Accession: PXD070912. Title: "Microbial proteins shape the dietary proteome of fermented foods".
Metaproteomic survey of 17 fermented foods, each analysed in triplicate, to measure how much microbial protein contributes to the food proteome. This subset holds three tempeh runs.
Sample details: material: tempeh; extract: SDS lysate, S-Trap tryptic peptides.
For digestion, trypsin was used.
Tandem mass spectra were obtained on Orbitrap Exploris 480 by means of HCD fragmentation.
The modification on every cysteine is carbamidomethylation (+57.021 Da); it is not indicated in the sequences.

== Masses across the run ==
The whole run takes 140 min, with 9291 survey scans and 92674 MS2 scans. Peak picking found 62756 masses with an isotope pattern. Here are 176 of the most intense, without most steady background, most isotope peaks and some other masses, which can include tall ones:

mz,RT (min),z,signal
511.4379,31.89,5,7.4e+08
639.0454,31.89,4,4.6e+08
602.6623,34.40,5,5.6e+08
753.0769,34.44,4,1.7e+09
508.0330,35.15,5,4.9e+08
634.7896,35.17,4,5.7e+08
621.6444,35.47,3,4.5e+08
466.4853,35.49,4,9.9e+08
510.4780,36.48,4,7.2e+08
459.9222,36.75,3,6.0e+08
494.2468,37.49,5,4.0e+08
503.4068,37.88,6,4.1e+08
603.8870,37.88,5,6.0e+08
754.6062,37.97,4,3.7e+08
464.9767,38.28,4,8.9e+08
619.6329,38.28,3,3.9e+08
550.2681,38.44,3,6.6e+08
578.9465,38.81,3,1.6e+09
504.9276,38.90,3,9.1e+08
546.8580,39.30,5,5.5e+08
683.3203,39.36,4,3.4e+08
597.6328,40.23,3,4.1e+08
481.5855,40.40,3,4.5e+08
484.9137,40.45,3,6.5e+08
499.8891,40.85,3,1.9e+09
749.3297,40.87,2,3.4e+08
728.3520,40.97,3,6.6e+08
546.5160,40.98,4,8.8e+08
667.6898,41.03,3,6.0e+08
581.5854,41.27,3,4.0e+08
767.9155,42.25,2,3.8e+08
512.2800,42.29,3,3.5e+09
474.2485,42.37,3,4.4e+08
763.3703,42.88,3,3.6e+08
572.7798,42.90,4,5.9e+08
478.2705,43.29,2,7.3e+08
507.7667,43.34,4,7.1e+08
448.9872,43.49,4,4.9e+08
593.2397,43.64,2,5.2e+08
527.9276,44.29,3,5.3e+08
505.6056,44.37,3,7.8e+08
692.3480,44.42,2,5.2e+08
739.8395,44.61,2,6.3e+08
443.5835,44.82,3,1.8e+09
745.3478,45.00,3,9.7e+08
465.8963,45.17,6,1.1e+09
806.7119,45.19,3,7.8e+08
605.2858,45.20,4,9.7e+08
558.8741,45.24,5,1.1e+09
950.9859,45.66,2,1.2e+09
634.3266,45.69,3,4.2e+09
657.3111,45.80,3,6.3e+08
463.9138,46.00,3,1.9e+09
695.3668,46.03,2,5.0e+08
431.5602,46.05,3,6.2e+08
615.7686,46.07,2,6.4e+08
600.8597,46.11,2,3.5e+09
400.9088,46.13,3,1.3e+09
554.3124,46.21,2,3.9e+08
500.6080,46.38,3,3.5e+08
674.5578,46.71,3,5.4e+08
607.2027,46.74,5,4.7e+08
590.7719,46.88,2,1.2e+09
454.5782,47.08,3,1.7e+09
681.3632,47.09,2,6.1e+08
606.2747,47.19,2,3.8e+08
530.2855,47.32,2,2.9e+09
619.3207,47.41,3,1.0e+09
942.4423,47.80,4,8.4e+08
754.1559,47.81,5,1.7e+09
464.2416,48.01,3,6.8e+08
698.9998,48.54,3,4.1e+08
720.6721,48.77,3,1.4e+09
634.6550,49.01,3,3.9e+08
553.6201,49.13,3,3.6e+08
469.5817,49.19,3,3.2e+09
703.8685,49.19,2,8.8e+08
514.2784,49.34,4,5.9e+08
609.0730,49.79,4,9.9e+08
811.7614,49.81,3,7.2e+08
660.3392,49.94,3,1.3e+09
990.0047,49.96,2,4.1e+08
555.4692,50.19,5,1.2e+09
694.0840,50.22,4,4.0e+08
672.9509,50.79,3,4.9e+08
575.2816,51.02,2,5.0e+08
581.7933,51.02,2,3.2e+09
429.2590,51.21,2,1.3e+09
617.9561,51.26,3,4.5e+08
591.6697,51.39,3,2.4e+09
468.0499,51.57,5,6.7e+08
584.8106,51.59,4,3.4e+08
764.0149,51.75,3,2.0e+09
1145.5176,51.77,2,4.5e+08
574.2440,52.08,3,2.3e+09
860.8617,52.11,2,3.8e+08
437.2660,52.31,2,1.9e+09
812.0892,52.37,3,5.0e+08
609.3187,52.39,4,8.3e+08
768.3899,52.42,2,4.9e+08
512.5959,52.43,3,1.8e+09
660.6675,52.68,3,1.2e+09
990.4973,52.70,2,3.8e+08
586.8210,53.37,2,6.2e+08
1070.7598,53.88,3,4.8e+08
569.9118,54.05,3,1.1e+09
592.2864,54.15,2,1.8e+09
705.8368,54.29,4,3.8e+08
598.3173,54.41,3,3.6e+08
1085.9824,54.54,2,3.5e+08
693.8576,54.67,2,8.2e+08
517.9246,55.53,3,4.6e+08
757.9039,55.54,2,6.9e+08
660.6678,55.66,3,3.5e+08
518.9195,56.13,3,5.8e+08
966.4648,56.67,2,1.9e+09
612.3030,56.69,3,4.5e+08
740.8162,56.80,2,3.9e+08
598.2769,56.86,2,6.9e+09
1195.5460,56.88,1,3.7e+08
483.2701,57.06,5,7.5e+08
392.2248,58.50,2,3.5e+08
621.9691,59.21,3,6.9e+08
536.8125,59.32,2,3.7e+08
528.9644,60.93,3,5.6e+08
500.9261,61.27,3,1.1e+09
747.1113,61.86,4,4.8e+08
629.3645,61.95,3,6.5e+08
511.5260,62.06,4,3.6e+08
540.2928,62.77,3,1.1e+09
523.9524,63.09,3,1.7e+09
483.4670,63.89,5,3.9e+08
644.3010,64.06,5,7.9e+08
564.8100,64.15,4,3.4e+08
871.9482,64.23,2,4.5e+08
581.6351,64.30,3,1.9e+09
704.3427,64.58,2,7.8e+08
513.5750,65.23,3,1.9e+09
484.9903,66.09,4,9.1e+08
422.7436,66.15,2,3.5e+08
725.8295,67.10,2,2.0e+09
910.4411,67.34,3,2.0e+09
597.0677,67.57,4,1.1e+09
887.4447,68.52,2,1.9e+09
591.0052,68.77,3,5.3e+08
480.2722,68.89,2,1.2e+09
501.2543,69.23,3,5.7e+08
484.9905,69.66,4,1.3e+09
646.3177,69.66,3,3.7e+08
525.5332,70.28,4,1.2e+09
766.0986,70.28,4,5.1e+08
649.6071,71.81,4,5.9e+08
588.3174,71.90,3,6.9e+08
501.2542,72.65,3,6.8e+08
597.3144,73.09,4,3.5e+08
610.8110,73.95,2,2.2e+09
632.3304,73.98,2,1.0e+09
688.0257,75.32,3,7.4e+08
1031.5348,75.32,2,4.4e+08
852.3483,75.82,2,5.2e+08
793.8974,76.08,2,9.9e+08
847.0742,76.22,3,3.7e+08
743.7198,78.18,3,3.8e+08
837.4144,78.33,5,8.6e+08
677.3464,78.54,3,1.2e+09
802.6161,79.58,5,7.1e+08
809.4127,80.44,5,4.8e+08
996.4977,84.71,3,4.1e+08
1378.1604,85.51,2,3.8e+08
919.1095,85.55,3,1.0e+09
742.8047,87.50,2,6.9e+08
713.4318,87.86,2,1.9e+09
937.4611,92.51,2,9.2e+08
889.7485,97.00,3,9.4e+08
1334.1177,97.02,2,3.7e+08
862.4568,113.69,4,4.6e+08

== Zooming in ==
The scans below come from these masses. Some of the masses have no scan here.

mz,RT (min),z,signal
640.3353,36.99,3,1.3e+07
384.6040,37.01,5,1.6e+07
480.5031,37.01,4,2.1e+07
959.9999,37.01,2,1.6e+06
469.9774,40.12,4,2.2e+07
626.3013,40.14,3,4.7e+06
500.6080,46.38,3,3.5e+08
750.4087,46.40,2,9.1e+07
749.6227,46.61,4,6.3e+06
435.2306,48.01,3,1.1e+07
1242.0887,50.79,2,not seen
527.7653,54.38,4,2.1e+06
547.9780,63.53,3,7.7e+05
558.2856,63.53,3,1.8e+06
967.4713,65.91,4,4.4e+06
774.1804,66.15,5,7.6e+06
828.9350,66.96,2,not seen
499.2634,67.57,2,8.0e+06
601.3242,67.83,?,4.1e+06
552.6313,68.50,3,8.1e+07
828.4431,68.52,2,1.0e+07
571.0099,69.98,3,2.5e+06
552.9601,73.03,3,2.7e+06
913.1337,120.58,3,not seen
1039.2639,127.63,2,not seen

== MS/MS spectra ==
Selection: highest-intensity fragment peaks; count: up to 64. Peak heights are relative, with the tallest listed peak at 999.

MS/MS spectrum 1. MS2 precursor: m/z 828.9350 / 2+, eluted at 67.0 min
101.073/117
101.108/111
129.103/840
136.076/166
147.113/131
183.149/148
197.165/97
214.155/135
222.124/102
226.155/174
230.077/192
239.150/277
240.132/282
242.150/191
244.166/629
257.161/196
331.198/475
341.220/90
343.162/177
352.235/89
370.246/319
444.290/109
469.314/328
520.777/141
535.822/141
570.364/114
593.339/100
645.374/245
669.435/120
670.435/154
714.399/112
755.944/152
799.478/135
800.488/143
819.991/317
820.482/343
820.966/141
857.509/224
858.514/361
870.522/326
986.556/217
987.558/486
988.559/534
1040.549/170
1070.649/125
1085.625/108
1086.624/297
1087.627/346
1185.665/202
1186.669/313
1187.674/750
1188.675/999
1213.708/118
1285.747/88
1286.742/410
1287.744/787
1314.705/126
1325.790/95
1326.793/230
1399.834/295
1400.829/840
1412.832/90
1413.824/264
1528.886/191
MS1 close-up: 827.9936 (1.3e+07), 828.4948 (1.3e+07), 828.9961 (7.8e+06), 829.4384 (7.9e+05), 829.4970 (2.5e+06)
Candidate peptides:
* NDLEN(deam)SLPKPYLPR (likely)
Fragment matches: 101.108 immonium K | 136.076 immonium Y | 230.077 b2 | 343.162 b3 | 535.822 y9^2 | 593.339 y10^2 | 645.374 y5 | 714.399 y12^2 | 870.522 y7 | 1070.649 y9 | 1185.665 y10 | 1314.705 y11

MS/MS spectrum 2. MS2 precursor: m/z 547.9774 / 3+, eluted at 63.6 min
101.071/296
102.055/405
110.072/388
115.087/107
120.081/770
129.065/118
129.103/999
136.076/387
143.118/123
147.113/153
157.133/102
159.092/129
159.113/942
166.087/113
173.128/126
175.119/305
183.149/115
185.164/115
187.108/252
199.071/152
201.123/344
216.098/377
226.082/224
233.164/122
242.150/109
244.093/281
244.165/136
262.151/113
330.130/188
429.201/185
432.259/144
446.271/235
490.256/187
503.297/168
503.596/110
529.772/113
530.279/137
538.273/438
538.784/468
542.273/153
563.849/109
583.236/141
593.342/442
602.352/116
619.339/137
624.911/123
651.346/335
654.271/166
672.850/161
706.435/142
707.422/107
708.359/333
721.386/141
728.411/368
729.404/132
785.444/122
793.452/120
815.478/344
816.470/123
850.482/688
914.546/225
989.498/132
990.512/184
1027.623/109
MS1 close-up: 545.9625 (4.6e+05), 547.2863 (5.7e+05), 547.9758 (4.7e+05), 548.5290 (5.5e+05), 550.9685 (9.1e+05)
Candidate peptides:
* SVDDVVLVGGSTRIPK (probable)
Fragment matches: 129.103 y1-18 | 147.113 y1 | 159.113 a2 | 187.108 b2 | 244.165 y2 | 563.849 y11^2 | 728.411 y14^2 | 815.478 y8 | 914.546 y9 | 1027.623 y10

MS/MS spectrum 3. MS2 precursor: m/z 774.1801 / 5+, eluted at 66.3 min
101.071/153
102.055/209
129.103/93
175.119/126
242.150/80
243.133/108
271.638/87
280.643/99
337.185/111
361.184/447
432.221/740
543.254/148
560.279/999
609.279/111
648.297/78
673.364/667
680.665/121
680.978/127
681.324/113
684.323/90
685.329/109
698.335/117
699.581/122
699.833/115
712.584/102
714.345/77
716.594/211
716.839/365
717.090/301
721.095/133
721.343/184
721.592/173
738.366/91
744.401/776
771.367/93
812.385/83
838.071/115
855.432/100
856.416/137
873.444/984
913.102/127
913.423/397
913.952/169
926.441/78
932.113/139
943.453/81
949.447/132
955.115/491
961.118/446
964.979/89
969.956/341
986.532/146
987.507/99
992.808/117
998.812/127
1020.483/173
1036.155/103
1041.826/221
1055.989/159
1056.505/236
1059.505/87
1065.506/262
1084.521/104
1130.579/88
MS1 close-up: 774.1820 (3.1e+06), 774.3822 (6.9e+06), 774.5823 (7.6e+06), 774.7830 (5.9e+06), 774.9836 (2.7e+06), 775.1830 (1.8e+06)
Candidate peptides:
* MATHFEHLAEQAKESDITAGKDTPQGSIEALQAGER (confident)
Fragment matches: 101.071 immonium Q | 102.055 immonium E | 175.119 y1 | 242.150 LQ internal | 243.133 IE internal | 271.638 y5-18^2 | 280.643 y5^2 | 337.185 y6^2 | 361.184 y3 | 432.221 y4 | 543.254 y5-17 | 560.279 y5 | 609.279 b16^3 | 648.297 b11^2 | 673.364 y6 | 744.401 y7 | 812.385 b14^2 | 838.071 b23^3 | 855.432 y8-18 | 856.416 y8-17 | 873.444 y8 | 913.102 b25^3 | 913.423 b16^2 | 932.113 b26^3 | 949.447 b8-18 | 961.118 b27^3 | 964.979 y19^2 | 969.956 b17^2 | 986.532 y9 | 998.812 b28^3 | 1020.483 b18^2 | 1041.826 b29^3 | 1055.989 b19^2 | 1065.506 b30^3 | 1084.521 b20^2 | 1130.579 y11

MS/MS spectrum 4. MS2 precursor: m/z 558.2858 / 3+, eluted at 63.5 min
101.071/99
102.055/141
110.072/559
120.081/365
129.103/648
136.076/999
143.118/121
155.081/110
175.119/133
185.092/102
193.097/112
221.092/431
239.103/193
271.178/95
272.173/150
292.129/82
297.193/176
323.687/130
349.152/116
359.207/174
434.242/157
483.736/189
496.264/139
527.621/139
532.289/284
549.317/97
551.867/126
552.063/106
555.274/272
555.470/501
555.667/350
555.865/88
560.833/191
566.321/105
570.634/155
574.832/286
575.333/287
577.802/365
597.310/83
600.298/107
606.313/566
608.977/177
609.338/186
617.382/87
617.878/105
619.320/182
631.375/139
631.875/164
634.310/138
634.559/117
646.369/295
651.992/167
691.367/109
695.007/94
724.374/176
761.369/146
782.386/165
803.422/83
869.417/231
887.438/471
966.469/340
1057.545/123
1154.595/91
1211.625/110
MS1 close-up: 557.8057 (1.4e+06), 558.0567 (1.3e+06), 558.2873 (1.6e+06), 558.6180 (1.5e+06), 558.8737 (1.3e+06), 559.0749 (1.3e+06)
Candidate peptides:
* YGAGIGPGIYDIHSPR (confident)
Fragment matches: 110.072 immonium H | 136.076 immonium Y | 155.081 GP internal | 175.119 y1 | 185.092 SP internal | 193.097 a2 | 221.092 b2 | 272.173 y2 | 292.129 b3 | 349.152 b4 | 359.207 y3 | 496.264 y4 | 577.802 y10^2 | 597.310 y11-18^2 | 606.313 y11^2 | 691.367 y13^2 | 724.374 y6 | 887.438 y7 | 1057.545 y9 | 1154.595 y10 | 1211.625 y11

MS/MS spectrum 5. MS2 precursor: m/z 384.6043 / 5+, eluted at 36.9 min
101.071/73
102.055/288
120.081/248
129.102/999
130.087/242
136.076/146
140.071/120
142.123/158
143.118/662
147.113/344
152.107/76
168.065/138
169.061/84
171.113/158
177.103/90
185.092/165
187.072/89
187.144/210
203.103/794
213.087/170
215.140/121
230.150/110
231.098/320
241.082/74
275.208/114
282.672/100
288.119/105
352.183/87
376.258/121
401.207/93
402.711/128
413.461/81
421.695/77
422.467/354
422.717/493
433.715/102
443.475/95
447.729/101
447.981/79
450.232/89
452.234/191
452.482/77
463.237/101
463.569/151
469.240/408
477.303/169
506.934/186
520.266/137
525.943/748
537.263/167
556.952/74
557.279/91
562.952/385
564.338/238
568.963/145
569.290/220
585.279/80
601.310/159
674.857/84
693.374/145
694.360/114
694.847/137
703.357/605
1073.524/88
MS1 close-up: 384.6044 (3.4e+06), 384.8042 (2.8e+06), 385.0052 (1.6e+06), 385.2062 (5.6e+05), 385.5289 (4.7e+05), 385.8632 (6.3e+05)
Candidate peptides:
* LTEGLGFKHDQESTTKK (confident)
Fragment matches: 101.071 immonium Q | 102.055 immonium E | 120.081 immonium F | 129.102 y1-18 | 130.087 y1-17 | 143.118 GL-28 internal | 147.113 y1 | 169.061 EG-18 internal | 171.113 GL internal | 185.092 TT-18 internal | 187.072 EG internal | 187.144 a2 | 203.103 TT internal | 213.087 TE-18 internal | 215.140 b2 | 230.150 y4-18^2 | 231.098 TE internal | 275.208 y2 | 282.672 y5^2 | 288.119 TEG internal | 376.258 y3 | 401.207 b4 | 402.711 y7-17^2 | 450.232 y11^3 | 469.240 y12^3 | 477.303 y4 | 506.934 y13^3 | 525.943 y14^3 | 537.263 y9^2 | 564.338 y5 | 568.963 y15^3 | 601.310 y10^2 | 674.857 y11^2 | 693.374 y6 | 694.360 y12-18^2 | 694.847 y12-17^2 | 703.357 y12^2 | 1073.524 y9

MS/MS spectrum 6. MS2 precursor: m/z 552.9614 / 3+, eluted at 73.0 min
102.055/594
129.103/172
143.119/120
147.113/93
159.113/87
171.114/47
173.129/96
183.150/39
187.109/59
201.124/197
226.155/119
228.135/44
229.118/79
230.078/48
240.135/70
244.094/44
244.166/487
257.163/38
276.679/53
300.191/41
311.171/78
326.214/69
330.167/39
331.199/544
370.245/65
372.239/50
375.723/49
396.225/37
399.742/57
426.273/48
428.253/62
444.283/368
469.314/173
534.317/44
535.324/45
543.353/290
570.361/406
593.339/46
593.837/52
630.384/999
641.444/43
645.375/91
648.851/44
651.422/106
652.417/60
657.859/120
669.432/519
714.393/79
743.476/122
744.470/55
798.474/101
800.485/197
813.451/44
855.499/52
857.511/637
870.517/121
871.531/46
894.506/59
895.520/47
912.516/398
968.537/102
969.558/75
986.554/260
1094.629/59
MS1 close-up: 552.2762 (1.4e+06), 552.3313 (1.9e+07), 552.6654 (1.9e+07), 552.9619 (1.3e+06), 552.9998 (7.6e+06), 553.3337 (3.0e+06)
Candidate peptides:
* NDLEN(deam)SLPKPYLPR (possible)
Fragment matches: 102.055 immonium E | 230.078 b2 | 593.339 y10^2 | 593.837 y10^2+i | 645.375 y5 | 648.851 y11-18^2 | 657.859 y11^2 | 714.393 y12^2 | 870.517 y7

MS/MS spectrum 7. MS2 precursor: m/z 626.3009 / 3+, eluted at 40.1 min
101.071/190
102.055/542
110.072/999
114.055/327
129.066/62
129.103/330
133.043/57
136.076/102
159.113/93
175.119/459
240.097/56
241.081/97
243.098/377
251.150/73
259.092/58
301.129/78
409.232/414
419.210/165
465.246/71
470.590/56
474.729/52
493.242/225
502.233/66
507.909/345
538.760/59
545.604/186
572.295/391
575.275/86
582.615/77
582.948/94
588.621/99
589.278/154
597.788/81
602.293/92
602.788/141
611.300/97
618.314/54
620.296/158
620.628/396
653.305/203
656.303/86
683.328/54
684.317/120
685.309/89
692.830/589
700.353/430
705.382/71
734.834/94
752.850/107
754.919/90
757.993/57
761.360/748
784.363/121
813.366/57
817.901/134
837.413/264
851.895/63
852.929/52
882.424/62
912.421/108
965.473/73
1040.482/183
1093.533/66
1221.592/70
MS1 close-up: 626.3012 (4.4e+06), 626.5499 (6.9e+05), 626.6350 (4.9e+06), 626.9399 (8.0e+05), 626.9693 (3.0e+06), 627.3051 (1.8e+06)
Candidate peptides:
* (ac)-AELHYQQQHQYPHR (confident)
Fragment matches: 101.071 immonium Q | 102.055 immonium E | 110.072 immonium H | 114.055 b1 | 136.076 immonium Y | 175.119 y1 | 243.098 b2 | 251.150 LH internal | 301.129 HY internal | 409.232 y3 | 419.210 y6^2 | 465.246 a4 | 474.729 y7-17^2 | 493.242 b4 | 507.909 y11^3 | 538.760 y8-17^2 | 545.604 y12^3 | 572.295 y4 | 588.621 y13^3 | 589.278 b9^2 | 602.788 y9-17^2 | 611.300 y9^2 | 620.296 parent-18^3 | 620.628 parent-17^3 | 653.305 b10^2 | 656.303 b5 | 683.328 y5-17 | 684.317 y10-17^2 | 692.830 y10^2 | 700.353 y5 | 734.834 b11^2 | 752.850 y11-17^2 | 761.360 y11^2 | 784.363 b6 | 817.901 y12^2 | 837.413 y6 | 851.895 b13^2 | 882.424 y13^2 | 912.421 b7 | 965.473 y7 | 1040.482 b8 | 1093.533 y8 | 1221.592 y9

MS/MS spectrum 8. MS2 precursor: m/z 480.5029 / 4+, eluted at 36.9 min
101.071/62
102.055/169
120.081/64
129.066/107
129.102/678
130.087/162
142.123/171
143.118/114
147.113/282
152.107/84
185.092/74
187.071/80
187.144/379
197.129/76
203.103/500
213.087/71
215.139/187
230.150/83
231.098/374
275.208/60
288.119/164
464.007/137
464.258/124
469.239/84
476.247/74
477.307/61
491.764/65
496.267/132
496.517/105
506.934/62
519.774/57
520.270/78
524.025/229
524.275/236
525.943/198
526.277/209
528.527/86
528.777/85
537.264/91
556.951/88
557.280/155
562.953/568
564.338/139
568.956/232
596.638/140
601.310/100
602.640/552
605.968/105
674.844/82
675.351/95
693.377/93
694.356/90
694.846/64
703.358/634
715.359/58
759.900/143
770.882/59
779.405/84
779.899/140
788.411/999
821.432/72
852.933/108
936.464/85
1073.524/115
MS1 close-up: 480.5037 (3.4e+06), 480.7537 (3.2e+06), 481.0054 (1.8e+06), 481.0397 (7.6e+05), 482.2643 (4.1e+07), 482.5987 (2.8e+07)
Same neutral mass as scan 5, at another charge and at about the same time. Shared peaks include scan 5's y9^2, y10^2, y11^2, y12^2, y12^3, y13^3, y14^3 and y15^3.
Candidate peptides:
* LTEGLGFKHDQESTTKK (confident)
Fragment matches: 101.071 immonium Q | 102.055 immonium E | 120.081 immonium F | 129.102 y1-18 | 130.087 y1-17 | 147.113 y1 | 185.092 TT-18 internal | 187.071 EG internal | 187.144 a2 | 197.129 b2-18 | 203.103 TT internal | 213.087 TE-18 internal | 215.139 b2 | 230.150 y4-18^2 | 231.098 TE internal | 275.208 y2 | 288.119 TEG internal | 469.239 y12^3 | 476.247 parent-17^4 | 477.307 y4 | 506.934 y13^3 | 525.943 y14^3 | 526.277 y14^3+i | 537.264 y9^2 | 564.338 y5 | 568.956 y15^3 | 601.310 y10^2 | 602.640 y16^3 | 674.844 y11^2 | 675.351 y11^2+i | 693.377 y6 | 694.356 y12-18^2 | 694.846 y12-17^2 | 703.358 y12^2 | 759.900 y13^2 | 779.405 y14-18^2 | 779.899 y14-17^2 | 788.411 y14^2 | 821.432 y7 | 852.933 y15^2 | 936.464 y8 | 1073.524 y9

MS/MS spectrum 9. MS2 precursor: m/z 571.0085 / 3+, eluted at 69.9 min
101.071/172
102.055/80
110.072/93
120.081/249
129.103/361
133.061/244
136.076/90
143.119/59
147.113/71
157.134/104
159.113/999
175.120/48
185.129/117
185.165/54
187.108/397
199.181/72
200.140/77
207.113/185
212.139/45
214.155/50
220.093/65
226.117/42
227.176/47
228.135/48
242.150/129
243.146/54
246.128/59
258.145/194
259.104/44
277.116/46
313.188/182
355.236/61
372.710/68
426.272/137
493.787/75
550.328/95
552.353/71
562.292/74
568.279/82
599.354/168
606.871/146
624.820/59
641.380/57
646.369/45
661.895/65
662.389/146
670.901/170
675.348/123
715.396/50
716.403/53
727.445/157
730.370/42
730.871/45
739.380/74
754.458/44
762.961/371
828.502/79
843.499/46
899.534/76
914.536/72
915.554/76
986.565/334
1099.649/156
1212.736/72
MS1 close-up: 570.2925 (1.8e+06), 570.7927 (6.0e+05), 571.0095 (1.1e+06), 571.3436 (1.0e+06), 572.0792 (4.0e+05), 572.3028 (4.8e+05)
Candidate peptides:
* SVALQLISATKPLANGK (confident)
Fragment matches: 101.071 immonium Q | 129.103 y1-18 | 147.113 y1 | 157.134 AL-28 internal | 159.113 a2 | 185.129 AL internal | 187.108 b2 | 199.181 LI-28 internal | 214.155 LQ-28 internal | 227.176 LI internal | 242.150 LQ internal | 258.145 b3 | 313.188 ALQ internal | 355.236 LQL internal | 426.272 ALQL internal | 493.787 y10^2 | 550.328 y11^2 | 599.354 y6 | 606.871 y12^2 | 662.389 y13-17^2 | 670.901 y13^2 | 727.445 y7 | 762.961 y15^2 | 828.502 y8 | 899.534 y9 | 986.565 y10 | 1099.649 y11 | 1212.736 y12

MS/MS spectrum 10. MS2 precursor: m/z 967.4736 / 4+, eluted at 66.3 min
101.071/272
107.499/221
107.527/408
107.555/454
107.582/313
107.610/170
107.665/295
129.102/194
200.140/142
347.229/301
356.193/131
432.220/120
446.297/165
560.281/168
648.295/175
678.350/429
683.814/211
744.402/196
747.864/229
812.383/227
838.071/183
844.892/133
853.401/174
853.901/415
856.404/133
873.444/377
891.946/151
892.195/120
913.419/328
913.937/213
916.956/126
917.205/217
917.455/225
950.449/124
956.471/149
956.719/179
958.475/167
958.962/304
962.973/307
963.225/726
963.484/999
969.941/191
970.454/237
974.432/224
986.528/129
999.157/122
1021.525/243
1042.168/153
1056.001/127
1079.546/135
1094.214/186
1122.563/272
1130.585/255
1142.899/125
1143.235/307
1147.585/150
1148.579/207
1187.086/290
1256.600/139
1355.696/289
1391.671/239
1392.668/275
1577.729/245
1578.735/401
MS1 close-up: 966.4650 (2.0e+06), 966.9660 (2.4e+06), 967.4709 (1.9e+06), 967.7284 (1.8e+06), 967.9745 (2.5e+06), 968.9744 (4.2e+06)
The same neutral mass as scan 3, at another charge and at about the same time. Recurring here: that scan's b19^2, b23^3, y4, y5, y7, y8, y9 and y11.
Candidate peptides:
* MATHFEHLAEQAKESDITAGKDTPQGSIEALQAGER (probable)
Fragment matches: 101.071 immonium Q | 432.220 y4 | 560.281 y5 | 648.295 b11^2 | 678.350 y13^2 | 683.814 b12^2 | 744.402 y7 | 747.864 b13^2 | 812.383 b14^2 | 838.071 b23^3 | 873.444 y8 | 913.419 b16^2 | 916.956 y34^4 | 917.205 y34^4+i | 917.455 y34^4+2i | 956.471 y19-17^2 | 962.973 parent-18^4 | 963.225 parent-17^4 | 963.484 parent-17^4+i | 986.528 y9 | 1021.525 y20^2 | 1056.001 b19^2 | 1122.563 y22^2 | 1130.585 y11 | 1142.899 y32^3 | 1143.235 y32^3+i | 1187.086 y23^2 | 1256.600 b23^2 | 1355.696 y13
Likely co-fragmented peptide: NLQGENEEEDSGAIVTVK/2 at m/z 966.47, with 347.229 y3 | 356.193 b3 | 446.297 y4 | 1147.585 y11

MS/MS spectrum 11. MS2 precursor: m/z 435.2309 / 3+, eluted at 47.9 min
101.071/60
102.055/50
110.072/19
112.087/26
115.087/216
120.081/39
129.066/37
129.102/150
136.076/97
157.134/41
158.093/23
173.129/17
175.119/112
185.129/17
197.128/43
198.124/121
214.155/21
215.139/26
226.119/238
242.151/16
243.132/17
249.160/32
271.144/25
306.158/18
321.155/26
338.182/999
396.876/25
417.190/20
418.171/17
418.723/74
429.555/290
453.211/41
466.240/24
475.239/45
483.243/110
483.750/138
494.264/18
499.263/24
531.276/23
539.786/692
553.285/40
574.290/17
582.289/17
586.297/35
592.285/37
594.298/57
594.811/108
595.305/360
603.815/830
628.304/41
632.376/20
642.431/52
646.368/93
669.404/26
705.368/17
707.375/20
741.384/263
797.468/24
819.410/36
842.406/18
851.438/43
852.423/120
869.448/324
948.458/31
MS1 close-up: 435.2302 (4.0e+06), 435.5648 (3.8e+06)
Candidate peptides:
* PQLENLRDYR (confident)
Fragment matches: 101.071 immonium Q | 102.055 immonium E | 112.087 immonium R-17 | 136.076 immonium Y | 158.093 y1-17 | 175.119 y1 | 198.124 a2 | 214.155 QL-28 internal | 215.139 LE-28 internal | 226.119 b2 | 242.151 QL internal | 243.132 LE internal | 321.155 y2-17 | 338.182 y2 | 418.723 y6^2 | 429.555 parent-17^3 | 453.211 y3 | 475.239 b8-17^2 | 483.243 y7^2 | 483.750 b8^2 | 499.263 NLRD internal | 531.276 y8-17^2 | 539.786 y8^2 | 582.289 b5 | 592.285 y4-17 | 594.811 y9-18^2 | 595.305 y9-17^2 | 603.815 y9^2 | 705.368 y5-17 | 819.410 y6-17 | 948.458 y7-17

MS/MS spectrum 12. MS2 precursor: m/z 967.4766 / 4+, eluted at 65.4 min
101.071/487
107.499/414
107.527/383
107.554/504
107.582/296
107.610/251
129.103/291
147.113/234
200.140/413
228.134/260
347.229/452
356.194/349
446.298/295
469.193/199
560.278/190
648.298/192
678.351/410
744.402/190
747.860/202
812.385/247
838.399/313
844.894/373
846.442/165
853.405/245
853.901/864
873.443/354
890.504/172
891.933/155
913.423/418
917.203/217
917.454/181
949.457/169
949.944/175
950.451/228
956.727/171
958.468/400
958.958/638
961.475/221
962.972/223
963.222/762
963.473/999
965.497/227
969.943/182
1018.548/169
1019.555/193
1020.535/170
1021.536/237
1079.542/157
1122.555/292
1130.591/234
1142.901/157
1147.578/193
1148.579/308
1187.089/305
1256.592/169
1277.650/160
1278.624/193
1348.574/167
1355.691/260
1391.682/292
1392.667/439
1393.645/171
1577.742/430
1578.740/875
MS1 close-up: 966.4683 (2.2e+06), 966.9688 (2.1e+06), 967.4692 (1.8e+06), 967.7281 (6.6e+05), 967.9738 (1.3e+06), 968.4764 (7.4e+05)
Same precursor as scan 10. Recurring here: scan 10's y8, y11, y13, y13^2, y20^2, y22^2, y23^2 and y32^3.
Candidate peptides:
* MATHFEHLAEQAKESDITAGKDTPQGSIEALQAGER (probable)
Fragment matches: 101.071 immonium Q | 560.278 y5 | 648.298 b11^2 | 678.351 y13^2 | 744.402 y7 | 747.860 b13^2 | 812.385 b14^2 | 873.443 y8 | 913.423 b16^2 | 962.972 parent-18^4 | 963.222 parent-17^4 | 963.473 parent-17^4+i | 969.943 b17^2 | 1021.536 y20^2 | 1122.555 y22^2 | 1130.591 y11 | 1142.901 y32^3 | 1187.089 y23^2 | 1256.592 b23^2 | 1277.650 y25-18^2 | 1355.691 y13
Likely co-fragmented peptide: NLQGENEEEDSGAIVTVK/2 at m/z 966.47, with 147.113 y1 | 228.134 b2 | 347.229 y3 | 356.194 b3 | 446.298 y4 | 1018.548 y10

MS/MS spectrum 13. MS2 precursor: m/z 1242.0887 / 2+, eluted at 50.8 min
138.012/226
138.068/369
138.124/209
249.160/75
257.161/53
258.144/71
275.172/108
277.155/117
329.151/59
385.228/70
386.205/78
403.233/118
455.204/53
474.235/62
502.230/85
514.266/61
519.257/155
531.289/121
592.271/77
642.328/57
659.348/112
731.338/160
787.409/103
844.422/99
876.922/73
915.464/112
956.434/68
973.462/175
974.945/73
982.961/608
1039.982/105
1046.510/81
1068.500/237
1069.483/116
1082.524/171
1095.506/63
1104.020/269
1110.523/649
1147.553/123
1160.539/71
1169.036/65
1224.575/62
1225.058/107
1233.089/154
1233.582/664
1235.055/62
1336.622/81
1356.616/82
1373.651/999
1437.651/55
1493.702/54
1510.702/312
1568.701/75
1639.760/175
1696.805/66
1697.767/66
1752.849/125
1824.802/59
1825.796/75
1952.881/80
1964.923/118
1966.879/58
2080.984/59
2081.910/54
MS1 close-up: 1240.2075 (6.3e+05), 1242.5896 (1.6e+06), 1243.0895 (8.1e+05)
Candidate peptides:
* YLAGNPDIEHPETMQQQQQQK (confident)
Fragment matches: 249.160 a2 | 257.161 y2-18 | 258.144 y2-17 | 275.172 y2 | 277.155 b2 | 386.205 y3-17 | 403.233 y3 | 502.230 b5-17 | 514.266 y4-17 | 519.257 b5 | 531.289 y4 | 592.271 PDIEH internal | 642.328 y5-17 | 659.348 y5 | 731.338 b7 | 787.409 y6 | 844.422 b8 | 876.922 y14^2 | 915.464 y7 | 956.434 b9-17 | 973.462 b9 | 982.961 y16^2 | 1039.982 y17^2 | 1046.510 y8 | 1068.500 y18^2 | 1082.524 a10 | 1095.506 y19-17^2 | 1104.020 y19^2 | 1110.523 b10 | 1147.553 y9 | 1169.036 b20^2 | 1233.089 parent-18^2 | 1233.582 parent-17^2 | 1336.622 b12 | 1356.616 y11-17 | 1373.651 y11 | 1437.651 b13 | 1510.702 y12 | 1568.701 b14 | 1639.760 y13 | 1752.849 y14 | 1824.802 b16 | 1825.796 b16+i | 1952.881 b17 | 1964.923 y16

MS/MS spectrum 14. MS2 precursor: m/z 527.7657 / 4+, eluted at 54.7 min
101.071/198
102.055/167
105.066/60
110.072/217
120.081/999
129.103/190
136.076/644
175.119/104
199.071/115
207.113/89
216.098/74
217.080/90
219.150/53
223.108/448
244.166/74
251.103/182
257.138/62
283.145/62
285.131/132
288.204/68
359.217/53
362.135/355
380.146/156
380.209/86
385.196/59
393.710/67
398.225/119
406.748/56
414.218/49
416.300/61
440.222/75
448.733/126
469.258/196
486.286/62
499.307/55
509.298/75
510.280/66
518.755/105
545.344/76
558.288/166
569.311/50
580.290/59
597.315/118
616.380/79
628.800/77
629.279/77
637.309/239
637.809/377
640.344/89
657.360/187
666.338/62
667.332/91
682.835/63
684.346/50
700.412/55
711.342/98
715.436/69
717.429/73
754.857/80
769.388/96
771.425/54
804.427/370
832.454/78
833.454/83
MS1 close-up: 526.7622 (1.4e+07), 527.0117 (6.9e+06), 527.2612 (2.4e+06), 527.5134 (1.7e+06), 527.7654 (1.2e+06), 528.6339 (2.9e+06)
Candidate peptides: no reliable match

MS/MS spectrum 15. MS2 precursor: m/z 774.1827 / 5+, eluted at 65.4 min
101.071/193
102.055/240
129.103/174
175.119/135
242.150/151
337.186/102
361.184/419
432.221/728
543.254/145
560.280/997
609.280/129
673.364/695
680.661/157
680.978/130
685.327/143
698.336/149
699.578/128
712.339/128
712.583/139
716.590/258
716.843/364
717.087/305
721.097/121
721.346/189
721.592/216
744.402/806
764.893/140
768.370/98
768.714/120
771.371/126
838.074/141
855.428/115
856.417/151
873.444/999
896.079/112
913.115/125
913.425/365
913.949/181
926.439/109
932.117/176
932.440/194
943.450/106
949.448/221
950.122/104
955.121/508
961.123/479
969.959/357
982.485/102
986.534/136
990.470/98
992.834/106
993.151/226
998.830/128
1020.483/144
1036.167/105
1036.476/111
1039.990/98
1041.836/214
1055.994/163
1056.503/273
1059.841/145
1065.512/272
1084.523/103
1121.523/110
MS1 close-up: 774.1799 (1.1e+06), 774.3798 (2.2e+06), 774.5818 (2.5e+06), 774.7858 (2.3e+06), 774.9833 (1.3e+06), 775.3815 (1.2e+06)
The same neutral mass as scan 12, in a different charge state and at about the same time. Shared peaks include scan 12's b16^2, b17^2, y5, y7 and y8.
Candidate peptides:
* MATHFEHLAEQAKESDITAGKDTPQGSIEALQAGER (probable)
Fragment matches: 101.071 immonium Q | 102.055 immonium E | 175.119 y1 | 242.150 LQ internal | 337.186 y6^2 | 361.184 y3 | 432.221 y4 | 543.254 y5-17 | 560.280 y5 | 609.280 b16^3 | 673.364 y6 | 680.661 b18^3 | 744.402 y7 | 838.074 b23^3 | 855.428 y8-18 | 856.417 y8-17 | 873.444 y8 | 913.115 b25^3 | 913.425 b16^2 | 932.117 b26^3 | 949.448 b8-18 | 961.123 b27^3 | 969.959 b17^2 | 986.534 y9 | 998.830 b28^3 | 1020.483 b18^2 | 1041.836 b29^3 | 1055.994 b19^2 | 1056.503 b19^2+i | 1065.512 b30^3 | 1084.523 b20^2

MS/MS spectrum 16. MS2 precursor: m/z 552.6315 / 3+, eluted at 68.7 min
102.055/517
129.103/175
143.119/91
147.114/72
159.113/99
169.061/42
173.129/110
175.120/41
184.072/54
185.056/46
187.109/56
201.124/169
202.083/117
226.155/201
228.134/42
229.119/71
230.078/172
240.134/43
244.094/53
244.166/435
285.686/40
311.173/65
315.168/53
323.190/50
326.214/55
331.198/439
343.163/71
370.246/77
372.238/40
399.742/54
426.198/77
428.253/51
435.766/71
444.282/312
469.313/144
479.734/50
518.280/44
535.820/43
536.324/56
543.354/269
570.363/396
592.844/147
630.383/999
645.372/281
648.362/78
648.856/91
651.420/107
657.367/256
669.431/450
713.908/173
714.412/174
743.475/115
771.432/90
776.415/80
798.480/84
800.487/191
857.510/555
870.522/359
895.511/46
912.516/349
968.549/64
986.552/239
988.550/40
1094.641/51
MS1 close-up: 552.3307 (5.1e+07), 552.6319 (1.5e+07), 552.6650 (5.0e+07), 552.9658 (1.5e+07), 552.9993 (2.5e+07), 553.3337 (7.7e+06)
Candidate peptides:
* NDLENSLPKPYLPR (confident)
Fragment matches: 102.055 immonium E | 175.120 y1 | 202.083 a2 | 230.078 b2 | 315.168 a3 | 323.190 y5^2 | 343.163 b3 | 435.766 y7^2 | 535.820 y9^2 | 536.324 y9^2+i | 592.844 y10^2 | 645.372 y5 | 648.362 y11-18^2 | 648.856 y11-17^2 | 657.367 y11^2 | 713.908 y12^2 | 714.412 y12^2+i | 870.522 y7
Likely co-fragmented peptide: KQIVTVEGGLSVISPK/3 at m/z 552.33, with 147.114 y1 | 244.166 y2 | 331.198 y3 | 370.246 b3 | 444.282 y4 | 469.313 b4 | 543.354 y5 | 570.363 b5 | 630.383 y6 | 669.431 b6 | 800.487 y8 | 857.510 y9 | 912.516 b9 | 986.552 y10

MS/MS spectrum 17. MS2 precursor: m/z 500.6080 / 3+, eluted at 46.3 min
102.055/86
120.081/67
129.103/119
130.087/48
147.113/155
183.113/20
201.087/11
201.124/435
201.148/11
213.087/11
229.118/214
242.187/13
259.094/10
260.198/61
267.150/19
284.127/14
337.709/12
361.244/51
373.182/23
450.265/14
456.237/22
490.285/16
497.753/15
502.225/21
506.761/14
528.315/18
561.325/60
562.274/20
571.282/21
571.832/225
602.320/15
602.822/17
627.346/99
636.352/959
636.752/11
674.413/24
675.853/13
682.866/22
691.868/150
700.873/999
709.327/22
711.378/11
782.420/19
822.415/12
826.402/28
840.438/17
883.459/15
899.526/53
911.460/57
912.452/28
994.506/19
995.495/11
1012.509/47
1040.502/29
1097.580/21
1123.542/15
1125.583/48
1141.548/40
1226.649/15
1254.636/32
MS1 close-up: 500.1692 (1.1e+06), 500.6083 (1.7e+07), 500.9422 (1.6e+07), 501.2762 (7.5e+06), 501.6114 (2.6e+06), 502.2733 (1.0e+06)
Candidate peptides:
* VEESRPGAIAETLK (confident)
Fragment matches: 102.055 immonium E | 129.103 y1-18 | 130.087 y1-17 | 147.113 y1 | 201.087 AE internal | 201.124 a2 | 229.118 b2 | 242.187 y2-18 | 259.094 EE internal | 260.198 y2 | 337.709 y6^2 | 361.244 y3 | 373.182 ESR internal | 450.265 y9^2 | 490.285 y4 | 502.225 EESR internal | 528.315 y10^2 | 561.325 y5 | 571.832 y11^2 | 627.346 y12-18^2 | 636.352 y12^2 | 674.413 y6 | 691.868 y13-18^2 | 700.873 y13^2 | 826.402 b8 | 899.526 y9

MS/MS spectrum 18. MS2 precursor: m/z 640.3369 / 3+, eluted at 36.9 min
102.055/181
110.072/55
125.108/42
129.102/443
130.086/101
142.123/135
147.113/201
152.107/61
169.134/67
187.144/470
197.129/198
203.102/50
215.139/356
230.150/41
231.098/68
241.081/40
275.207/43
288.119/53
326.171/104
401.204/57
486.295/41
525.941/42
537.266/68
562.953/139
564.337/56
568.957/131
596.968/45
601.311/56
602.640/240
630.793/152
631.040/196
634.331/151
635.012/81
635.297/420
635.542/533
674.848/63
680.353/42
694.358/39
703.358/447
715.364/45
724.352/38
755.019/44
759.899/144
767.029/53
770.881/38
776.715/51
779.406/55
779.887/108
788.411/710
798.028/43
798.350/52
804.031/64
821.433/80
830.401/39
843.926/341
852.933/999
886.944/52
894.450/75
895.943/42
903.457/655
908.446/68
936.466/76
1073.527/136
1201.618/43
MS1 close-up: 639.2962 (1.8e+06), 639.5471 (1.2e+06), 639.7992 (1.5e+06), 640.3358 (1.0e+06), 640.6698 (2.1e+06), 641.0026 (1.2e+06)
Same neutral mass as scan 5, at another charge and at about the same time. Shared peaks include that scan's y5, y9, y9^2, y10^2, y11^2, y12^2, y14^3 and y15^3.
Candidate peptides:
* LTEGLGFKHDQESTTKK (confident)
Fragment matches: 102.055 immonium E | 110.072 immonium H | 129.102 y1-18 | 130.086 y1-17 | 147.113 y1 | 187.144 a2 | 197.129 b2-18 | 203.102 TT internal | 215.139 b2 | 230.150 y4-18^2 | 231.098 TE internal | 275.207 y2 | 288.119 TEG internal | 326.171 b3-18 | 401.204 b4 | 525.941 y14^3 | 537.266 y9^2 | 564.337 y5 | 568.957 y15^3 | 601.311 y10^2 | 602.640 y16^3 | 634.331 parent-18^3 | 674.848 y11^2 | 694.358 y12-18^2 | 703.358 y12^2 | 759.899 y13^2 | 779.406 y14-18^2 | 788.411 y14^2 | 821.433 y7 | 843.926 y15-18^2 | 852.933 y15^2 | 886.944 b16^2 | 894.450 y16-18^2 | 903.457 y16^2 | 936.466 y8 | 1073.527 y9 | 1201.618 y10

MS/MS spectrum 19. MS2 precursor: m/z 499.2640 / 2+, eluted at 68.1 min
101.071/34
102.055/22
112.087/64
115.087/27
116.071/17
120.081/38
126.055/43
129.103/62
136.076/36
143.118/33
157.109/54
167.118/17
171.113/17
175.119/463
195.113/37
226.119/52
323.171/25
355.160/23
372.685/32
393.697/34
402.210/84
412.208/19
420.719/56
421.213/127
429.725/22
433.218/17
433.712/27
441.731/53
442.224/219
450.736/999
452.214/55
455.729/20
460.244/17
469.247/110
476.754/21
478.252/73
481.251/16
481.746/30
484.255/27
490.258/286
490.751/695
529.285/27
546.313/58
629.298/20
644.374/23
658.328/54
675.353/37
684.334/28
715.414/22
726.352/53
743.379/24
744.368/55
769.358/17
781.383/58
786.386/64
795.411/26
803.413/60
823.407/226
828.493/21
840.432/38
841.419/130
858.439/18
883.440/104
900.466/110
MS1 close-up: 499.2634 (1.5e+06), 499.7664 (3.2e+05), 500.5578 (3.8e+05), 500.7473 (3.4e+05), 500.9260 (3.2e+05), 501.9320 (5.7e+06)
Candidate peptides:
* PPQESQRR (confident)
Fragment matches: 101.071 immonium Q | 102.055 immonium E | 112.087 immonium R-17 | 157.109 y1-18 | 167.118 a2 | 175.119 y1 | 195.113 b2 | 226.119 PQ internal | 323.171 b3 | 355.160 PQE internal | 393.697 y6-17^2 | 402.210 y6^2 | 412.208 b7^2 | 441.731 y7-18^2 | 442.224 y7-17^2 | 450.736 y7^2 | 452.214 b4 | 490.258 parent-18^2 | 490.751 parent-17^2 | 529.285 y4-17 | 546.313 y4 | 658.328 y5-17 | 675.353 y5 | 726.352 PQESQR internal | 786.386 y6-17 | 795.411 a7 | 803.413 y6 | 823.407 b7 | 883.440 y7-17 | 900.466 y7

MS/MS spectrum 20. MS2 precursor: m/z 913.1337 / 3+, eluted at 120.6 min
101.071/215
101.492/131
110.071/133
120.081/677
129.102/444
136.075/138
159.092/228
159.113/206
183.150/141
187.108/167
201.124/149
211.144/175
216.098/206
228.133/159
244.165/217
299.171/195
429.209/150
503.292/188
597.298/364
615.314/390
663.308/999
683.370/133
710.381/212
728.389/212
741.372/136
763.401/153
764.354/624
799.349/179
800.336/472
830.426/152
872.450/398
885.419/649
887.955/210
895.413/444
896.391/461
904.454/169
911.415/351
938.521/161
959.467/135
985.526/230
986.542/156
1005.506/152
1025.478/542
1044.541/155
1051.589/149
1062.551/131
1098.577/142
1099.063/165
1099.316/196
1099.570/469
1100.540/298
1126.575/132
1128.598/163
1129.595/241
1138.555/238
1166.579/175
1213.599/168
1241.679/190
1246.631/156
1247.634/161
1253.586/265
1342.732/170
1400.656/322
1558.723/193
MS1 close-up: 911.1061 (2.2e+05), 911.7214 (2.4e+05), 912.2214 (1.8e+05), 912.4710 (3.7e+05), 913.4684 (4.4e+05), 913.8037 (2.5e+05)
Candidate peptides:
* SVSQNVLPLLQSAFDLNFTPREFD (confident)
Fragment matches: 101.071 immonium Q | 120.081 immonium F | 159.113 a2 | 187.108 b2 | 429.209 VSQN internal | 597.298 b6-18 | 615.314 b6 | 663.308 y5 | 710.381 b7-18 | 728.389 b7 | 764.354 y6 | 911.415 y7 | 938.521 b9 | 1005.506 y17^2 | 1025.478 y8 | 1138.555 y9 | 1253.586 y10 | 1400.656 y11 | 1558.723 y13

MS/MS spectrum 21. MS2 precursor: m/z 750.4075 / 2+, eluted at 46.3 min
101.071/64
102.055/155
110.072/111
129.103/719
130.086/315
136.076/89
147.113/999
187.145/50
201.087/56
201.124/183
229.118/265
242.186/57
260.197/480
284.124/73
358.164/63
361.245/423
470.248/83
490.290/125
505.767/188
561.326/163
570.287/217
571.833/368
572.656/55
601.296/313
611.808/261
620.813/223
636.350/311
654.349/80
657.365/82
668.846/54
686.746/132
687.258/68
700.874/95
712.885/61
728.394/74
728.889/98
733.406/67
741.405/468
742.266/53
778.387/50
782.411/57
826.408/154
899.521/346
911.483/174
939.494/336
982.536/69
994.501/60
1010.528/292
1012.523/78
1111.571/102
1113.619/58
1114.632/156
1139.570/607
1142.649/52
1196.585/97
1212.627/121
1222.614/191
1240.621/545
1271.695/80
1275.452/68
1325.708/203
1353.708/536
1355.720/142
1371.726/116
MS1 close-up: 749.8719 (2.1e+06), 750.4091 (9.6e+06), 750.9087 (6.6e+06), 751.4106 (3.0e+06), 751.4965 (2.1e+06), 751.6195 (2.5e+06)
Same neutral mass as scan 17, in a different charge state and at about the same time. Recurring here: that scan's y2, y3, y4, y5, y9, y11^2, y12^2 and y13^2.
Candidate peptides:
* VEESRPGAIAETLK (confident)
Fragment matches: 102.055 immonium E | 129.103 y1-18 | 130.086 y1-17 | 147.113 y1 | 201.087 AE internal | 201.124 a2 | 229.118 b2 | 242.186 y2-18 | 260.197 y2 | 358.164 b3 | 361.245 y3 | 470.248 b9^2 | 490.290 y4 | 505.767 b10^2 | 561.326 y5 | 570.287 b11^2 | 571.833 y11^2 | 601.296 b5 | 611.808 b12-18^2 | 620.813 b12^2 | 636.350 y12^2 | 668.846 b13-17^2 | 700.874 y13^2 | 741.405 parent-18^2 | 826.408 b8 | 899.521 y9 | 939.494 b9 | 982.536 a10 | 1010.528 b10 | 1111.571 a11 | 1139.570 b11 | 1142.649 y11 | 1212.627 a12 | 1222.614 b12-18 | 1240.621 b12 | 1271.695 y12 | 1325.708 a13 | 1353.708 b13

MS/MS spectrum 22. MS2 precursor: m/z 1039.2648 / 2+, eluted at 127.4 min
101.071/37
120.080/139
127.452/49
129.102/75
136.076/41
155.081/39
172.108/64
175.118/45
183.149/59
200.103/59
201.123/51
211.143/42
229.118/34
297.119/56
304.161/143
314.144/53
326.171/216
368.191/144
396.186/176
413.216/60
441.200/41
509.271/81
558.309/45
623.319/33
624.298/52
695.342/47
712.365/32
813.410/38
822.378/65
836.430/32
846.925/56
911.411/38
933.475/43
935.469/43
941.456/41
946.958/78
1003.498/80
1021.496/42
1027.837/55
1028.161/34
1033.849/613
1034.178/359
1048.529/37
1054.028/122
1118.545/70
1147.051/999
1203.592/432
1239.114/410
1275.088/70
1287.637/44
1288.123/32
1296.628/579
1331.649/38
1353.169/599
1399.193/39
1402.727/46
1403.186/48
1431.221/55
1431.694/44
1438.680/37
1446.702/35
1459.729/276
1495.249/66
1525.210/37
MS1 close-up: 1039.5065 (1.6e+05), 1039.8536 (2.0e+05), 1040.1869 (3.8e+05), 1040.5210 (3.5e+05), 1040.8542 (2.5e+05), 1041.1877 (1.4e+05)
Candidate peptides: unknown

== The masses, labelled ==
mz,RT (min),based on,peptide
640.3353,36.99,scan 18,LTEGLGFKHDQESTTKK
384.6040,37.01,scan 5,LTEGLGFKHDQESTTKK
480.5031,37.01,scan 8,LTEGLGFKHDQESTTKK
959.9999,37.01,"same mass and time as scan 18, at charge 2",LTEGLGFKHDQESTTKK
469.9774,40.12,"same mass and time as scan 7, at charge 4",(ac)-AELHYQQQHQYPHR
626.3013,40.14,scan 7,(ac)-AELHYQQQHQYPHR
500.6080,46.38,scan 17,VEESRPGAIAETLK
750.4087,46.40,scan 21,VEESRPGAIAETLK
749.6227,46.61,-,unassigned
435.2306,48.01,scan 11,PQLENLRDYR
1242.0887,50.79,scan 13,YLAGNPDIEHPETMQQQQQQK
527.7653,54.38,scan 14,unassigned
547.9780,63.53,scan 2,SVDDVVLVGGSTRIPK
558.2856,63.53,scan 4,YGAGIGPGIYDIHSPR
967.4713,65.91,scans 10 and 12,MATHFEHLAEQAKESDITAGKDTPQGSIEALQAGER
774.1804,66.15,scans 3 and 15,MATHFEHLAEQAKESDITAGKDTPQGSIEALQAGER
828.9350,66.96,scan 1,NDLEN(deam)SLPKPYLPR (uncertain)
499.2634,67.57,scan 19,PPQESQRR
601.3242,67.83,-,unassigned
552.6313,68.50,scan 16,NDLENSLPKPYLPR
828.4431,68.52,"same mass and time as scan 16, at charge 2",NDLENSLPKPYLPR
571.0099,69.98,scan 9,SVALQLISATKPLANGK
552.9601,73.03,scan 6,NDLEN(deam)SLPKPYLPR (only a guess)
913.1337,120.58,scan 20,SVSQNVLPLLQSAFDLNFTPREFD
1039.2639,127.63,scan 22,unassigned